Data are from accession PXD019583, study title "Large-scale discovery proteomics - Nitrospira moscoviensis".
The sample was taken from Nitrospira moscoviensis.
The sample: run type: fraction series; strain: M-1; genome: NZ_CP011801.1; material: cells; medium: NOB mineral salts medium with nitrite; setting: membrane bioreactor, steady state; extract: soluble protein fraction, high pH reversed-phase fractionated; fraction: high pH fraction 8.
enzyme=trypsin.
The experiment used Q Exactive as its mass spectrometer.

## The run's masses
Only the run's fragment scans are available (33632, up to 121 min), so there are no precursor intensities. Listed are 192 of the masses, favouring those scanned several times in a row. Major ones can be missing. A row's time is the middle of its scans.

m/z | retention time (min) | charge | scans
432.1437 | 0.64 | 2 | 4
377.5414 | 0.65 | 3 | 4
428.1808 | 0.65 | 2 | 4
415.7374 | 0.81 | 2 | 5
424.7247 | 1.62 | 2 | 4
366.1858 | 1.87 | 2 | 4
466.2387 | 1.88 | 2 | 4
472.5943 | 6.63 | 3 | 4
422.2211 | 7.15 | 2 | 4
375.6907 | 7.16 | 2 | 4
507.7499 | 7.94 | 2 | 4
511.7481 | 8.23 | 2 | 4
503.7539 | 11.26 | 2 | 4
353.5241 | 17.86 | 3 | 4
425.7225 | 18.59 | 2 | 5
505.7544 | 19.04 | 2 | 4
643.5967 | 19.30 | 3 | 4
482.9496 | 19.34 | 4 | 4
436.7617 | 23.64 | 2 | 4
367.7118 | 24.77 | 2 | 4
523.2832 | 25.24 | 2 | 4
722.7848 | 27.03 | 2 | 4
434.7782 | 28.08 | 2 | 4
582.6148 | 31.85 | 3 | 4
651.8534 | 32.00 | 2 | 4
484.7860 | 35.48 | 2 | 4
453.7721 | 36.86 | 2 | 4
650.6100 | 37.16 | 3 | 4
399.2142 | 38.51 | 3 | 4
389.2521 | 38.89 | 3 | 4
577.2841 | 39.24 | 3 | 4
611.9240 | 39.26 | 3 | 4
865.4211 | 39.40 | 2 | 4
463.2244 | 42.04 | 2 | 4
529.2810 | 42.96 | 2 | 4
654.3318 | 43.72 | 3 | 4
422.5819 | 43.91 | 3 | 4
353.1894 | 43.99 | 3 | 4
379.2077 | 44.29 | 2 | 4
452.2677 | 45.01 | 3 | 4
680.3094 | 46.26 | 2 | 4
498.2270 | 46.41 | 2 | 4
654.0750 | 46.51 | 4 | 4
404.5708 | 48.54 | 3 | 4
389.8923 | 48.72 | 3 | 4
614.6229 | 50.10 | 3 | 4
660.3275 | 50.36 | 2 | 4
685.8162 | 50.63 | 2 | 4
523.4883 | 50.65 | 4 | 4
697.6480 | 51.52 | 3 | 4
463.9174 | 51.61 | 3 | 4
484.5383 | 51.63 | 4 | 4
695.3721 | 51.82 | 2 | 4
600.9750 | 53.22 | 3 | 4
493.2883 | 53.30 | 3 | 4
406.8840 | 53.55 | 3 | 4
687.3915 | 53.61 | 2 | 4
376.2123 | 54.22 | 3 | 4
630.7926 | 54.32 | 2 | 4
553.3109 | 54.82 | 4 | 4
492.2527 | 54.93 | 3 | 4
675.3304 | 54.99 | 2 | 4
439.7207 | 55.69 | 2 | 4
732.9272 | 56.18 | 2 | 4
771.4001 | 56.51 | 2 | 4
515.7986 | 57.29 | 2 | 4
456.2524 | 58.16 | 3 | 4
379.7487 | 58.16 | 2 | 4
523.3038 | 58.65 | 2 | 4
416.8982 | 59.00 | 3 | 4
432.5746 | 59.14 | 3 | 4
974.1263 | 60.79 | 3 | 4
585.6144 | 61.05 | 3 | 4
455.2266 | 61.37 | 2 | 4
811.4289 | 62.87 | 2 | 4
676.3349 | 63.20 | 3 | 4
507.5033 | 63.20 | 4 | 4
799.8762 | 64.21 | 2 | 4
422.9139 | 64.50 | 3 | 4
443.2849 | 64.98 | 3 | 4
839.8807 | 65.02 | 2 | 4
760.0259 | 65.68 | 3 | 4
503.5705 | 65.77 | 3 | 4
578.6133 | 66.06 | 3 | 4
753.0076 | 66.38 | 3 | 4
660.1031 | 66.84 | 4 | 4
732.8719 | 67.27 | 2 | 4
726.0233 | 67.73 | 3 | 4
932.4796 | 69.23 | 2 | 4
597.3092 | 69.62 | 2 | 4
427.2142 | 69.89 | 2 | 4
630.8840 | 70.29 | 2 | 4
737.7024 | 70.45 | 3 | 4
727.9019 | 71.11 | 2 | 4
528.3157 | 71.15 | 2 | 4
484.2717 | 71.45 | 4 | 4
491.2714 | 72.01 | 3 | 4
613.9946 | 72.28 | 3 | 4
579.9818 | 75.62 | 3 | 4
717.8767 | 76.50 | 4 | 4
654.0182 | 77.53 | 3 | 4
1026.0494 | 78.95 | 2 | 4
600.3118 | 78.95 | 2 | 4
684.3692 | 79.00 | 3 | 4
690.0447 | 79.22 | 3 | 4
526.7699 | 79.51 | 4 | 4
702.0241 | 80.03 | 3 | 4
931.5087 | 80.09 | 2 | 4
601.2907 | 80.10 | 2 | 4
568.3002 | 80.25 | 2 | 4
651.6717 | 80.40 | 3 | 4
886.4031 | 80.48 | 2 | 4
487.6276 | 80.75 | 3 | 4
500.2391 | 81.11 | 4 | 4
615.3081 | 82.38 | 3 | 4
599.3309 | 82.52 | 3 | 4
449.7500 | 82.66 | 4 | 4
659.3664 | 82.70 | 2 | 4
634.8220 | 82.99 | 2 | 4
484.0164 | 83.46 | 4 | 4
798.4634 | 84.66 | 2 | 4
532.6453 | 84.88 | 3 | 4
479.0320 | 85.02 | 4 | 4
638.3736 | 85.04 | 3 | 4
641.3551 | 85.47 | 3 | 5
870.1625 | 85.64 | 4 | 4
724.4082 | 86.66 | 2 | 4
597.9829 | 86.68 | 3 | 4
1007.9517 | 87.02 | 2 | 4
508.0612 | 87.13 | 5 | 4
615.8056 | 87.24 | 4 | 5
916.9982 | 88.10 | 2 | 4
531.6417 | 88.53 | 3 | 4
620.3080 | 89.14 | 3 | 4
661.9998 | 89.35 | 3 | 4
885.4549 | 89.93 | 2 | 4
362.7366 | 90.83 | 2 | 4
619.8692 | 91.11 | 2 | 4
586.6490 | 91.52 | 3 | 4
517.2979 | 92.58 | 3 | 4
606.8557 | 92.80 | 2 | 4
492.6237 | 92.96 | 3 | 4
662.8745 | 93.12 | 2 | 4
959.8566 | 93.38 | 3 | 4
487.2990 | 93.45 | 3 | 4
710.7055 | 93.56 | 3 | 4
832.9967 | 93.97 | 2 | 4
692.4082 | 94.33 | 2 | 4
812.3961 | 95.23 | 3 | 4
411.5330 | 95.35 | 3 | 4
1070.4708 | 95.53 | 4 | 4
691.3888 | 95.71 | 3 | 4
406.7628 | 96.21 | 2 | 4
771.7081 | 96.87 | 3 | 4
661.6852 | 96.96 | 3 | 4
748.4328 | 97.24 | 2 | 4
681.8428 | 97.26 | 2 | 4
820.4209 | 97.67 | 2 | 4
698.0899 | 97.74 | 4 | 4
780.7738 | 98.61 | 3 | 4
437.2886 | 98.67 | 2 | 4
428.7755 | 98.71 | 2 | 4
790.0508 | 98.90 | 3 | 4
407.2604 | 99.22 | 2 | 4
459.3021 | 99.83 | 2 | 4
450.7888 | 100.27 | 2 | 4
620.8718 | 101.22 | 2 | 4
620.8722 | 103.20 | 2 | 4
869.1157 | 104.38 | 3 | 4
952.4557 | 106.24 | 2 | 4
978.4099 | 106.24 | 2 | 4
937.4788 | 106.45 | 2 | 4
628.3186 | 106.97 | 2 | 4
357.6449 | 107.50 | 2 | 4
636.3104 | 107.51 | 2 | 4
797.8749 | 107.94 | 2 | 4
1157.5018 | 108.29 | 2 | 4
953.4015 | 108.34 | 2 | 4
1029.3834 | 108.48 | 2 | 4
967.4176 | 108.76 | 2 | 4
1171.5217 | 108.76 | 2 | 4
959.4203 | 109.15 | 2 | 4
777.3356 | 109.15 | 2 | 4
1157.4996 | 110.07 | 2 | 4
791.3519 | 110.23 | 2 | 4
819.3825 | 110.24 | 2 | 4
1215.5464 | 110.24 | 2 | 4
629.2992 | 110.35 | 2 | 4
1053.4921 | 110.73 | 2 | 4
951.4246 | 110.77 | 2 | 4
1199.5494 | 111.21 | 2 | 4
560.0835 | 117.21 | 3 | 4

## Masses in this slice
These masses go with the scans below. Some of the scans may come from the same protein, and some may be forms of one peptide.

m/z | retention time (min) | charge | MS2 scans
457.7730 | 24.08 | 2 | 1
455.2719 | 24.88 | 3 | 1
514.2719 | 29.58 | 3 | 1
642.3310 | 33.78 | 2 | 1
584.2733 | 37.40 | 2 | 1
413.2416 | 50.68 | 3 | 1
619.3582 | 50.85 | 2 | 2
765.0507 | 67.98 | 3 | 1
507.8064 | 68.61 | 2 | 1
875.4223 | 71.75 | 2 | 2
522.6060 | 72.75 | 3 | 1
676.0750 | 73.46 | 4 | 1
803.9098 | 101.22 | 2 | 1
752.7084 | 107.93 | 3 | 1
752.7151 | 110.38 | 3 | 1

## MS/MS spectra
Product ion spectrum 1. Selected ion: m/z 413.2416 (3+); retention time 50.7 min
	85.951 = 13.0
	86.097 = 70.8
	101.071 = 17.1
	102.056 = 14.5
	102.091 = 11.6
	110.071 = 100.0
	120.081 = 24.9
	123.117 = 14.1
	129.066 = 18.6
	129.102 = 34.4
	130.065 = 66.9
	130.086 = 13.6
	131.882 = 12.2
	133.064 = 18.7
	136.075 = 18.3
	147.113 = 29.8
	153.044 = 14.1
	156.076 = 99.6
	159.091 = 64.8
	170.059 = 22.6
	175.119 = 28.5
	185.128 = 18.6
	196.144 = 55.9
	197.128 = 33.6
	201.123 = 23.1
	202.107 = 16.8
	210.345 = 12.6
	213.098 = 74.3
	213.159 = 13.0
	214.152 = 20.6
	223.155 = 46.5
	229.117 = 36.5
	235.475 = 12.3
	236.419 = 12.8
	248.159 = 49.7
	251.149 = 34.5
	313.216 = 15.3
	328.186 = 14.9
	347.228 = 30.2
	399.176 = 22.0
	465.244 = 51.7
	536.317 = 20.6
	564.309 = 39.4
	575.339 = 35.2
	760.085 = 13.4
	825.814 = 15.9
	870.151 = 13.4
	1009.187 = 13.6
Leading candidate: HIVDVVVEVTK (confident)
From: ANTAR domain-containing protein (NITMOv2_1249, A0A0K2GAP7)
Matched peaks: 86.097 [L/I immonium]; 102.056 [E immonium]; 110.071 [H immonium]; 129.102 [y1-H2O]; 130.086 [y1-NH3]; 147.113 [y1]; 223.155 [a2]; 248.159 [y2]; 251.149 [b2]; 328.186 [IVD internal]; 347.228 [y3]; 465.244 [b4]; 536.317 [a5]; 564.309 [b5]; 575.339 [y5]

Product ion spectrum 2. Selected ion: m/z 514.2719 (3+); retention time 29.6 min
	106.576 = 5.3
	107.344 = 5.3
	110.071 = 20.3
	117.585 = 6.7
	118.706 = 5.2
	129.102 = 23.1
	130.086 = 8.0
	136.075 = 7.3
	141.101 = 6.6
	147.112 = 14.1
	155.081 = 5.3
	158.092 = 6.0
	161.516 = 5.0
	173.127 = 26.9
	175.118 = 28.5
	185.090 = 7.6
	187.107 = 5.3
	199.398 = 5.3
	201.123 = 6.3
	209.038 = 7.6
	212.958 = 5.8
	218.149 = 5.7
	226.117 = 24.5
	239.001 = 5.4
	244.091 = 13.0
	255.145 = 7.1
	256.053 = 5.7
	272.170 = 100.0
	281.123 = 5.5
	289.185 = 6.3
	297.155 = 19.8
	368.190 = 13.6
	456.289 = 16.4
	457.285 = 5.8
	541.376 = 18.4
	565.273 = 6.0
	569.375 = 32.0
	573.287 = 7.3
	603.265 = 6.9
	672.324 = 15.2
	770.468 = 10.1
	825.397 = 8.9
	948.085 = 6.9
Leading candidate: TRVVIPSNASEDPR (fairly confident)
From: ANTAR domain-containing protein (NITMOv2_1249, A0A0K2GAP7)
Matched peaks: 158.092 [y1-NH3]; 175.118 [y1]; 255.145 [y2-NH3]; 272.170 [y2]; 456.289 [b4]; 541.376 [a5]; 569.375 [b5]; 603.265 [y5]

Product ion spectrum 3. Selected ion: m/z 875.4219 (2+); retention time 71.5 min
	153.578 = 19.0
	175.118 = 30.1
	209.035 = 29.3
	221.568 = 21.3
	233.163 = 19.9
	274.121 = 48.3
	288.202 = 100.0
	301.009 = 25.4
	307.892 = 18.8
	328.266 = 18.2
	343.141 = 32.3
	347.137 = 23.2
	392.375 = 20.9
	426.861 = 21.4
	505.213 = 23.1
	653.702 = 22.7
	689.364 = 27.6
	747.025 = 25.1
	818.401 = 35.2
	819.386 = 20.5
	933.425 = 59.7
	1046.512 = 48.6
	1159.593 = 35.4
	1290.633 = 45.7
Leading candidate: IC(cam)SVMLLDEQTGDLR (confident)
From: ANTAR domain-containing protein (NITMOv2_1249, A0A0K2GAP7)
Matched peaks: 175.118 [y1]; 274.121 [b2]; 288.202 [y2]; 343.141 [b3-H2O]; 347.137 [C(cam)SV internal]; 689.364 [y6]; 818.401 [y7]; 933.425 [y8]; 1046.512 [y9]; 1159.593 [y10]; 1290.633 [y11]

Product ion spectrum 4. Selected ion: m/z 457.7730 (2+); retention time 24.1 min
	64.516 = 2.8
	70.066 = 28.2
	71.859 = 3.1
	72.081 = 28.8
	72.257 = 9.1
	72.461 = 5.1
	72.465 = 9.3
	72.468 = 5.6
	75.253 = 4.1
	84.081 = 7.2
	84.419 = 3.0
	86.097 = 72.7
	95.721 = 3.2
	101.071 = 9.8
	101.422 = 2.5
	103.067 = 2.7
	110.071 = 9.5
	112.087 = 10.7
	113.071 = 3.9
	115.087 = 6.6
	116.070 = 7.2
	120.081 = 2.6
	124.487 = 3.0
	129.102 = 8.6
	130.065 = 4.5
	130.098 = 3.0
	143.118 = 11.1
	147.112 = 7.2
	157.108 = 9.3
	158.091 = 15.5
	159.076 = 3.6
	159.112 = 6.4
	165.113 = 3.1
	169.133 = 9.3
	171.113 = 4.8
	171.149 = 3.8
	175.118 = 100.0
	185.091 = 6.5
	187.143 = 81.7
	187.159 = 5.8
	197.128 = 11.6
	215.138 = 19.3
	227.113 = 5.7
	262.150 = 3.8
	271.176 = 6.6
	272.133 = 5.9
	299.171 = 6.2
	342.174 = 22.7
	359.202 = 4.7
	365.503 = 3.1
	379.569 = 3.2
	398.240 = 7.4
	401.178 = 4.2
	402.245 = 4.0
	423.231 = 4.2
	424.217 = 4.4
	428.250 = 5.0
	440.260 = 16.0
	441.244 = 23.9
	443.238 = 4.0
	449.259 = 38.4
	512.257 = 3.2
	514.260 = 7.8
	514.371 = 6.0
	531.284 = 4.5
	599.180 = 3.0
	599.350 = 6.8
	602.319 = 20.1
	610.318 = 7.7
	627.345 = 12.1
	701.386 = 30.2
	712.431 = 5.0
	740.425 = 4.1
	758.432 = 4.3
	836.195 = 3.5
Leading candidate: RDELILR (confident)
From: ANTAR domain-containing protein (NITMOv2_1249, A0A0K2GAP7)
Matched peaks: 86.097 [L/I immonium]; 112.087 [R-NH3 immonium]; 157.108 [y1-H2O]; 158.091 [y1-NH3]; 175.118 [y1]; 271.176 [y2-NH3]; 272.133 [b2]; 401.178 [b3]; 449.259 [p-NH3^2+]; 514.260 [b4]; 514.371 [y4]; 599.350 [a5]; 610.318 [b5-NH3]; 627.345 [b5]; 712.431 [a6]; 740.425 [b6]; 758.432 [y6]

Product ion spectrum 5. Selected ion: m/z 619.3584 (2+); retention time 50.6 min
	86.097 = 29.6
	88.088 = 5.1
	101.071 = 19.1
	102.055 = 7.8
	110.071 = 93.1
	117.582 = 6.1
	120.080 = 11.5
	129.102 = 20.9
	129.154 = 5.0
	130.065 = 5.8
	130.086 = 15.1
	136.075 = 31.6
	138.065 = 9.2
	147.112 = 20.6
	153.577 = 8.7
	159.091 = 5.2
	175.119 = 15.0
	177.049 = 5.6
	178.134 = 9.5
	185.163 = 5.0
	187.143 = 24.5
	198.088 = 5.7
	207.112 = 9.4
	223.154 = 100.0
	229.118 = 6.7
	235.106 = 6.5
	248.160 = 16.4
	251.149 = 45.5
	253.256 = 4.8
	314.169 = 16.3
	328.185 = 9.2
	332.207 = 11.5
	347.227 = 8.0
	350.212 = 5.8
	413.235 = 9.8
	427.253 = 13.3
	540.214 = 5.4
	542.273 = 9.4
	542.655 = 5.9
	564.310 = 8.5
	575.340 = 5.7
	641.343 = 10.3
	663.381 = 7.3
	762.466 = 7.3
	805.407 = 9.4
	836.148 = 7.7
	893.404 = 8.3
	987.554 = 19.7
The same neutral mass as scan 1, in a different charge state and at about the same time. Recurring here: that scan's b2, b5, y1, y2, y3 and y5.
Leading candidate: HIVDVVVEVTK (confident)
From: ANTAR domain-containing protein (NITMOv2_1249, A0A0K2GAP7)
Matched peaks: 86.097 [L/I immonium]; 102.055 [E immonium]; 110.071 [H immonium]; 129.102 [y1-H2O]; 130.086 [y1-NH3]; 147.112 [y1]; 223.154 [a2]; 229.118 [VE internal]; 248.160 [y2]; 251.149 [b2]; 314.169 [VDV internal]; 328.185 [IVD internal]; 332.207 [b3-H2O]; 347.227 [y3]; 350.212 [b3]; 413.235 [VDVV internal]; 427.253 [IVDV internal]; 564.310 [b5]; 575.340 [y5]; 663.381 [b6]; 987.554 [y9]

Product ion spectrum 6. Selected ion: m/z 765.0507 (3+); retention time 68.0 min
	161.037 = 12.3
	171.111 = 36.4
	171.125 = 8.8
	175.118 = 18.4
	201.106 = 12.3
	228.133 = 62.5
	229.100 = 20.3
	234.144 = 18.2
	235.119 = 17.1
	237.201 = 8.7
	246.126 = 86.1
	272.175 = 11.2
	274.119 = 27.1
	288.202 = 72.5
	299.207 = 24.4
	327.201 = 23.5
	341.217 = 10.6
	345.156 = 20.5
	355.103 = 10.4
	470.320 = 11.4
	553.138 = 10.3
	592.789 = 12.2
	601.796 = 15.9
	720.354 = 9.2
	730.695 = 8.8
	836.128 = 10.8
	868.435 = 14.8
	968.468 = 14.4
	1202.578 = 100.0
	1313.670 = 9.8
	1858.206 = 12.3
Leading candidate: AVGVINSYTSVPHTFTSEDIR (fairly confident)
From: ANTAR domain-containing protein (NITMOv2_1249, A0A0K2GAP7)
Matched peaks: 171.111 [b2]; 175.118 [y1]; 228.133 [b3]; 235.119 [PH internal]; 288.202 [y2]; 299.207 [a4]; 327.201 [b4]; 592.789 [y10-H2O^2+]; 601.796 [y10^2+]; 720.354 [y6]; 968.468 [y8]; 1202.578 [y10]

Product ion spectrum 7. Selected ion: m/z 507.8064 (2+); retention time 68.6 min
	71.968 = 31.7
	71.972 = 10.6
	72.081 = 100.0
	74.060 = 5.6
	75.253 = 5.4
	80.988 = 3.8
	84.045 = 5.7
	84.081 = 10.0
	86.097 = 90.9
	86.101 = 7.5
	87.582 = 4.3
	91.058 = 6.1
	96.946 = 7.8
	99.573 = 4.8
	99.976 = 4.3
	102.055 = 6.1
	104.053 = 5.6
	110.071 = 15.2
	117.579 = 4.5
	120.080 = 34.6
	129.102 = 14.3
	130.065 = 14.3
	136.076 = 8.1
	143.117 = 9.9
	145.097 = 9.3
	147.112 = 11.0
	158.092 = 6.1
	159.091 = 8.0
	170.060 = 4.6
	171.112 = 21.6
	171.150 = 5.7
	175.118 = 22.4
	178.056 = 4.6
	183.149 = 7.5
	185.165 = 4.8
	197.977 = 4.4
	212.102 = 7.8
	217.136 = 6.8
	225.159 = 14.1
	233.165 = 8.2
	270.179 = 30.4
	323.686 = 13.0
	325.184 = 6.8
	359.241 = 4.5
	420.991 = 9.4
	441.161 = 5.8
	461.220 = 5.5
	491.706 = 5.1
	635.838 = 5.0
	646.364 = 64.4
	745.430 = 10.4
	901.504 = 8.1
Leading candidate: LGVVPNLFR (fairly confident)
From: Putative peroxidase-related enzyme (NITMOv2_4243, A0A0K2GI60)
Matched peaks: 72.081 [V immonium]; 86.097 [L/I immonium]; 120.080 [F immonium]; 143.117 [a2]; 158.092 [y1-NH3]; 171.112 [b2]; 175.118 [y1]; 212.102 [PN internal]; 270.179 [b3]; 323.686 [y5^2+]; 325.184 [PNL internal]; 646.364 [y5]; 745.430 [y6]

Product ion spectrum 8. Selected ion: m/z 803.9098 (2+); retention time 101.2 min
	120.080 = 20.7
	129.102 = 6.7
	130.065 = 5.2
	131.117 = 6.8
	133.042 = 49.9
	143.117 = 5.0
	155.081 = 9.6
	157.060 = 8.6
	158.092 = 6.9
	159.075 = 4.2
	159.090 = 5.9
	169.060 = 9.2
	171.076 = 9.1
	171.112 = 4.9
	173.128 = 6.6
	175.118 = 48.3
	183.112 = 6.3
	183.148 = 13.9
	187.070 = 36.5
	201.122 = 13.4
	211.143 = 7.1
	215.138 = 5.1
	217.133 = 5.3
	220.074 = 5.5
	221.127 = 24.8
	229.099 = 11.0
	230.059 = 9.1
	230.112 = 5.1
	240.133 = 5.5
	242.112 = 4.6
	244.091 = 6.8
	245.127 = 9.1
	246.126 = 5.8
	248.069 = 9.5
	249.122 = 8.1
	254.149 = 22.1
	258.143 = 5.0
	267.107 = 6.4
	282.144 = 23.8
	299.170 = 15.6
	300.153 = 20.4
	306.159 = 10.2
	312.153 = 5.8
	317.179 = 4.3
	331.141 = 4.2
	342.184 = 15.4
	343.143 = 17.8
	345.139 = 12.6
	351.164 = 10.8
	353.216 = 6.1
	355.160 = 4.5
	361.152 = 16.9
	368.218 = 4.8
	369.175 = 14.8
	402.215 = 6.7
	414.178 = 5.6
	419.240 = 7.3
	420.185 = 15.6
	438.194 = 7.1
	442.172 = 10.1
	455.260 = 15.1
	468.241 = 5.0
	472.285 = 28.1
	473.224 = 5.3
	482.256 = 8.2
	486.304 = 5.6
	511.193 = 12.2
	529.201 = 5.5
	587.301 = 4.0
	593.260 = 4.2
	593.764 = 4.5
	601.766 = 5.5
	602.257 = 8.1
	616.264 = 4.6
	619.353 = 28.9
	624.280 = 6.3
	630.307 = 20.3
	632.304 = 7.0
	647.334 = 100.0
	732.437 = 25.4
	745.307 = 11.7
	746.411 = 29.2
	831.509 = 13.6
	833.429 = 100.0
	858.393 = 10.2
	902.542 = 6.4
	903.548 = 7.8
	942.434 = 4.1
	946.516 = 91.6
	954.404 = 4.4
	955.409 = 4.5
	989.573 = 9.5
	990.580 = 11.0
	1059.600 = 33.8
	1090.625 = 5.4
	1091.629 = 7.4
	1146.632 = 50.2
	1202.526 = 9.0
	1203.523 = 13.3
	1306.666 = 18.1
Leading candidate: EGLC(cam)SLLSVPMLMR at M+1 (confident)
From: ANTAR domain-containing protein (NITMOv2_1249, A0A0K2GAP7)
Matched peaks: 133.042 [C(cam) immonium]; 143.117 [GL-CO internal]; 158.092 [y1-NH3]; 159.075 [a2]; 169.060 [b2-H2O]; 171.112 [GL internal]; 173.128 [SL-CO internal]; 175.118 [y1]; 183.112 [SL-H2O internal]; 187.070 [b2]; 201.122 [SL internal]; 220.074 [C(cam)S-CO internal]; 229.099 [PM internal]; 230.059 [C(cam)S-H2O internal]; 248.069 [C(cam)S internal]; 282.144 [b3-H2O]; 300.153 [b3]; 306.159 [y2]; 331.141 [GLC(cam) internal]; 342.184 [PML internal]; 343.143 [LC(cam)S-H2O internal]; 361.152 [LC(cam)S internal]; 402.215 [y3-NH3]; 419.240 [y3]; 442.172 [b4-H2O]; 473.224 [PMLM internal]; 529.201 [b5-H2O]; 630.307 [y5-NH3]; 647.334 [y5]; 746.411 [y6]; 833.429 [y7]; 946.516 [y8]; 1059.600 [y9]; 1146.632 [y10]; 1306.666 [y11]

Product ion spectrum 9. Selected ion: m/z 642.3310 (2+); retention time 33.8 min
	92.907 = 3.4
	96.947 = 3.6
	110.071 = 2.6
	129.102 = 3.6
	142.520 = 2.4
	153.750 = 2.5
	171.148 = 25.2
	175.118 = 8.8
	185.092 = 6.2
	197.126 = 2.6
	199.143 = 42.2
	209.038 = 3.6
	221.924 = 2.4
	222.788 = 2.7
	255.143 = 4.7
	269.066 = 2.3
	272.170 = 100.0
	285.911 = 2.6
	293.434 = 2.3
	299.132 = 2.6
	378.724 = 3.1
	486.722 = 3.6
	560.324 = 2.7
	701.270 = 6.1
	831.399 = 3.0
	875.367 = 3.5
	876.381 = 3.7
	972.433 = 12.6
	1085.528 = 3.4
Against scan 2, the neutral mass is about 257.15 Da lighter. The peaks in common include scan 2's y1 and y2. Moved by the same mass: that scan's b4 to 199.143 (b2 here).
Leading candidate: VVIPSNASEDPR (fairly confident)
From: ANTAR domain-containing protein (NITMOv2_1249, A0A0K2GAP7)
Matched peaks: 171.148 [a2]; 175.118 [y1]; 185.092 [PS internal]; 199.143 [b2]; 255.143 [y2-NH3]; 272.170 [y2]; 299.132 [PSN internal]; 486.722 [y9^2+]; 972.433 [y9]

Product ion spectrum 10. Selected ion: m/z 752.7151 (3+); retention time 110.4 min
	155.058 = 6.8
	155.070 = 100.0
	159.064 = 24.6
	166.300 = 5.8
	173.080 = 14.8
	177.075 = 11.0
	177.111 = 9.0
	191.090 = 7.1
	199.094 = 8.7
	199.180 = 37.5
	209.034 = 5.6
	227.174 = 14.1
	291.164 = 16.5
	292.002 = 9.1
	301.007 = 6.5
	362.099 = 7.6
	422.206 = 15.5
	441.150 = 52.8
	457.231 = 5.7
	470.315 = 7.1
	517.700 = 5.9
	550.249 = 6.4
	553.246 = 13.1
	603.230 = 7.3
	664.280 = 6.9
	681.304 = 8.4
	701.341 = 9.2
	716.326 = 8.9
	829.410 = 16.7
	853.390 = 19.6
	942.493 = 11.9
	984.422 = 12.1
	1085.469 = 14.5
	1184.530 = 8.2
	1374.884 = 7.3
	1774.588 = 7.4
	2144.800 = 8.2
Leading candidate: LIDDM(ox)LQLIVTMTAQMMGSK at M+1 (tentative) or LIDDMLQLIVTM(ox)TAQMMGSK at M+1 (tentative)
Localization is not certain.
From: ANTAR domain-containing protein (NITMOv2_1249, A0A0K2GAP7)
Matched peaks, assuming the first: 199.180 [a2]; 227.174 [b2]; 291.164 [y3]; 422.206 [y4]; 457.231 [b4]; 553.246 [y5]; 664.280 [y6-NH3]; 681.304 [y6]; 853.390 [y8]; 984.422 [y9]; 1085.469 [y10]; 1184.530 [y11]

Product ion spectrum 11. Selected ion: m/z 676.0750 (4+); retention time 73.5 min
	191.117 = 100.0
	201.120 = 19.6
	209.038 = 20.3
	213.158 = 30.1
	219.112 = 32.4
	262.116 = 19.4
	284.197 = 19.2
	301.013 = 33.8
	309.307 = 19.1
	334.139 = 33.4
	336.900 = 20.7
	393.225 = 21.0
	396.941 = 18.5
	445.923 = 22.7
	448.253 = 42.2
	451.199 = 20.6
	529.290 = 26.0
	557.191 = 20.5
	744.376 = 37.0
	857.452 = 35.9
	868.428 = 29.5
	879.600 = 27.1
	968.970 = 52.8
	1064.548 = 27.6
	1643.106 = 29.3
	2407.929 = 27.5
Leading candidate: AFDMWLEAGHYASRPPGEVHGPFK at M+2 (tentative)
From: ChrR-like cupin domain-containing protein (NITMOv2_2323, A0A0K2GCR3), if the peptide is right
Matched peaks: 191.117 [a2]; 219.112 [b2]; 334.139 [b3]; 448.253 [y4]; 868.428 [y16^2+]; 1064.548 [y10]

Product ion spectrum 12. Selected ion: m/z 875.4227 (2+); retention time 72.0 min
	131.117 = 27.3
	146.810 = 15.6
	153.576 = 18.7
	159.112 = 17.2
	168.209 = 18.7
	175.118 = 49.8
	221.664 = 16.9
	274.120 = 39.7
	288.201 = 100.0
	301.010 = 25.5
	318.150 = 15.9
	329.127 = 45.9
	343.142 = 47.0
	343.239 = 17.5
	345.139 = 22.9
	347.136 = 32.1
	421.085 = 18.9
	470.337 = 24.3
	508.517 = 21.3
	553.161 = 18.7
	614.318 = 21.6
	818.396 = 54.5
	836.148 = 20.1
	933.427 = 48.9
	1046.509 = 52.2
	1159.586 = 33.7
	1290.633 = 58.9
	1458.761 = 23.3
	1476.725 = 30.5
Same precursor as scan 3 and at about the same time. Recurring here: that scan's b2, y1, y2, y7, y8, y9, y10 and y11.
Leading candidate: IC(cam)SVMLLDEQTGDLR (confident)
From: ANTAR domain-containing protein (NITMOv2_1249, A0A0K2GAP7)
Matched peaks: 175.118 [y1]; 274.120 [b2]; 288.201 [y2]; 329.127 [C(cam)SV-H2O internal]; 343.142 [b3-H2O]; 347.136 [C(cam)SV internal]; 818.396 [y7]; 933.427 [y8]; 1046.509 [y9]; 1159.586 [y10]; 1290.633 [y11]; 1476.725 [y13]

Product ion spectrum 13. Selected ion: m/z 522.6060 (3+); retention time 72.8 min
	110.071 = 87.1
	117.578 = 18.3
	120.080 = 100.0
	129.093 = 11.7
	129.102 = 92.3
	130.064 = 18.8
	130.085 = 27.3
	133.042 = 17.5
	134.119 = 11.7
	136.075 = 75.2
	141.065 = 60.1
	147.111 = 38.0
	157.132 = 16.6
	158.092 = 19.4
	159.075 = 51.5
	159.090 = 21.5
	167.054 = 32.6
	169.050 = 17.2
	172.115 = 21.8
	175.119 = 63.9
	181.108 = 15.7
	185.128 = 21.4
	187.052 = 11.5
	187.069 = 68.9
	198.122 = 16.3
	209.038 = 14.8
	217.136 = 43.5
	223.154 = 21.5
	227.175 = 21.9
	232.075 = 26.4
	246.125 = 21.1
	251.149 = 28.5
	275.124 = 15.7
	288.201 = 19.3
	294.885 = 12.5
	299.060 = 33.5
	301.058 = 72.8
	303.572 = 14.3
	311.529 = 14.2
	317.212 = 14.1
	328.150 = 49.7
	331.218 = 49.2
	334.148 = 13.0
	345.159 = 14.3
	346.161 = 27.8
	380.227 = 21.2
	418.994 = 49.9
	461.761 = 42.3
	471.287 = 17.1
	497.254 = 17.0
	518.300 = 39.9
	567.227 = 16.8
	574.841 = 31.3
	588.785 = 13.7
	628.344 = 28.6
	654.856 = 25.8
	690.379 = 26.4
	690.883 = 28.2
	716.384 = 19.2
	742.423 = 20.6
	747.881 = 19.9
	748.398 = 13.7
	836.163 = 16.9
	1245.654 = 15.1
Leading candidate: ADAC(cam)LLYLLSDRR (confident)
From: ANTAR domain-containing protein (NITMOv2_1249, A0A0K2GAP7)
Matched peaks: 133.042 [C(cam) immonium]; 136.075 [Y immonium]; 158.092 [y1-NH3]; 159.075 [a2]; 175.119 [y1]; 187.069 [b2]; 331.218 [y2]; 345.159 [AC(cam)L internal]; 380.227 [y6^2+]; 461.761 [y7^2+]; 518.300 [y8^2+]; 574.841 [y9^2+]; 628.344 [y5-H2O]; 654.856 [y10^2+]; 690.379 [y11^2+]; 690.883 [y11^2+ M+1]; 742.423 [y6-NH3]; 747.881 [y12^2+]

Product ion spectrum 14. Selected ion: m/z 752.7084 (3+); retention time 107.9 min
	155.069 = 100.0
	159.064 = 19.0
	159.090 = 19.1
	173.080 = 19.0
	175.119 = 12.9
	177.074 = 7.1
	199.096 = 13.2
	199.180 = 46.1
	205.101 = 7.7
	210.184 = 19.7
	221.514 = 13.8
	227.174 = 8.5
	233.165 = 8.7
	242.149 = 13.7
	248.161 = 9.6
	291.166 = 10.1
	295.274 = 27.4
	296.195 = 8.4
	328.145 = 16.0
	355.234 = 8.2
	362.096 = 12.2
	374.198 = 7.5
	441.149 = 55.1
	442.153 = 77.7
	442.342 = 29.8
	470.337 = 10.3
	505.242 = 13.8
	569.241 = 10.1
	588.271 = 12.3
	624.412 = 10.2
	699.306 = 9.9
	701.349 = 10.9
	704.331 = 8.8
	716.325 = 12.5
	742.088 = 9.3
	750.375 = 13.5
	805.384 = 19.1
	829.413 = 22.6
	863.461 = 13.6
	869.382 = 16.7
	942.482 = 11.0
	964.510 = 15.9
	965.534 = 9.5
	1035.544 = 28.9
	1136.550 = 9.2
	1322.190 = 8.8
Leading candidate: LIDDMLQLIVTMTAQMM(ox)GSK at M+1 (tentative) or LIDDMLQLIVTMTAQM(ox)MGSK at M+1 (tentative)
Localization is not certain.
From: ANTAR domain-containing protein (NITMOv2_1249, A0A0K2GAP7)
Matched peaks, assuming the first: 199.180 [a2]; 227.174 [b2]; 291.166 [y3]; 505.242 [y5-CH4SO]; 569.241 [y5]; 588.271 [b5]; 701.349 [b6]; 805.384 [y8-CH4SO]; 829.413 [b7]; 869.382 [y8]; 942.482 [b8]

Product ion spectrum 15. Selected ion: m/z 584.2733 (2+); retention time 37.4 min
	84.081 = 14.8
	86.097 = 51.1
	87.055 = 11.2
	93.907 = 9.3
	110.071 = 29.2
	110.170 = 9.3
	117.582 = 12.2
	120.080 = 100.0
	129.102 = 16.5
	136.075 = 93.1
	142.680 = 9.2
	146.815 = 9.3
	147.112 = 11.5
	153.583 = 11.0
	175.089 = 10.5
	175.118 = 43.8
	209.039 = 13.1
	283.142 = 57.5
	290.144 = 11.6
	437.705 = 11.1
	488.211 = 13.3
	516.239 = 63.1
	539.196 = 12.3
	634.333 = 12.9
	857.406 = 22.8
Leading candidate: FYNNLPEDR (confident)
From: ANTAR domain-containing protein (NITMOv2_1249, A0A0K2GAP7)
Matched peaks: 86.097 [L/I immonium]; 87.055 [N immonium]; 120.080 [F immonium]; 136.075 [Y immonium]; 175.118 [y1]; 283.142 [a2]; 290.144 [y2]; 516.239 [y4]; 857.406 [y7]

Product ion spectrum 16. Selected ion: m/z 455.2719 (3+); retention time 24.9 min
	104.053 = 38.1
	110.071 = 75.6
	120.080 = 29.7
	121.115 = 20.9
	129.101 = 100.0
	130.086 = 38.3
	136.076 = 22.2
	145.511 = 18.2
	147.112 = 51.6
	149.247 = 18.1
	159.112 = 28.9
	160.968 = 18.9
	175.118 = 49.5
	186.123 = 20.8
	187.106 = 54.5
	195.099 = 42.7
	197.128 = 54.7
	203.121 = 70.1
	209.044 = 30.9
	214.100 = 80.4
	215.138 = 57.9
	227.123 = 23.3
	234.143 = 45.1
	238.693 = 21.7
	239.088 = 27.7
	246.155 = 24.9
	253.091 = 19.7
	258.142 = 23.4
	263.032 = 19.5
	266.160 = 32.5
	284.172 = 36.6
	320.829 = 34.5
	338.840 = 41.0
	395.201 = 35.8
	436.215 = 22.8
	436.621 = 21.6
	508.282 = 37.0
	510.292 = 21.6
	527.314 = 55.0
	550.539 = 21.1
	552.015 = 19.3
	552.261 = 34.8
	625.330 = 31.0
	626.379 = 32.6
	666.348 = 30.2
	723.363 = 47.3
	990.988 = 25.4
Leading candidate: KEVIGVINVQHK (confident)
From: ANTAR domain-containing protein (NITMOv2_1249, A0A0K2GAP7)
Matched peaks: 110.071 [H immonium]; 129.101 [y1-H2O]; 130.086 [y1-NH3]; 147.112 [y1]; 258.142 [b2]; 266.160 [y2-H2O]; 284.172 [y2]; 395.201 [y3-NH3]; 510.292 [b5-NH3]; 527.314 [b5]; 625.330 [y5]; 626.379 [b6]

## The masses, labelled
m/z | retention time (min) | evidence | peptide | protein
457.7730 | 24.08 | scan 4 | RDELILR | ANTAR domain-containing protein (A0A0K2GAP7)
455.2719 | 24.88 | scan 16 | KEVIGVINVQHK | ANTAR domain-containing protein (A0A0K2GAP7)
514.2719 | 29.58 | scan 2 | TRVVIPSNASEDPR | ANTAR domain-containing protein (A0A0K2GAP7)
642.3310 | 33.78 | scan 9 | VVIPSNASEDPR | ANTAR domain-containing protein (A0A0K2GAP7)
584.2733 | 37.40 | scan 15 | FYNNLPEDR | ANTAR domain-containing protein (A0A0K2GAP7)
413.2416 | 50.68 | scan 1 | HIVDVVVEVTK | ANTAR domain-containing protein (A0A0K2GAP7)
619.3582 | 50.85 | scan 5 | HIVDVVVEVTK | ANTAR domain-containing protein (A0A0K2GAP7)
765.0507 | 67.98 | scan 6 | AVGVINSYTSVPHTFTSEDIR | ANTAR domain-containing protein (A0A0K2GAP7)
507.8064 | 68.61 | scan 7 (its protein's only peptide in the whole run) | LGVVPNLFR | Putative peroxidase-related enzyme (A0A0K2GI60) (rests on one peptide)
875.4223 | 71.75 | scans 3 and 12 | IC(cam)SVMLLDEQTGDLR | ANTAR domain-containing protein (A0A0K2GAP7)
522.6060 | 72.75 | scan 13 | ADAC(cam)LLYLLSDRR | ANTAR domain-containing protein (A0A0K2GAP7)
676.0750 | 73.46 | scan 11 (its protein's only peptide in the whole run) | AFDMWLEAGHYASRPPGEVHGPFK at M+2 (uncertain) | ChrR-like cupin domain-containing protein (A0A0K2GCR3), if the peptide is right (rests on one peptide)
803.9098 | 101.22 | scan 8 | EGLC(cam)SLLSVPMLMR at M+1 | ANTAR domain-containing protein (A0A0K2GAP7)
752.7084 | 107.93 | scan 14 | LIDDMLQLIVTMTAQMM(ox)GSK at M+1 (site uncertain) | ANTAR domain-containing protein (A0A0K2GAP7)
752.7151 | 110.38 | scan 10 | LIDDM(ox)LQLIVTMTAQMMGSK at M+1 (site uncertain) | ANTAR domain-containing protein (A0A0K2GAP7)

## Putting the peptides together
- Scans 1, 2, 3, 4, 5, 6, 8, 9, 10, 12, 13, 14, 15 and 16: 11 peptides of ANTAR domain-containing protein (NITMOv2_1249, A0A0K2GAP7). These scans cover residues 44-73, 103-116, 119-127, 140-151, 206-240, 294-307 and 310-330 of its 420 residues.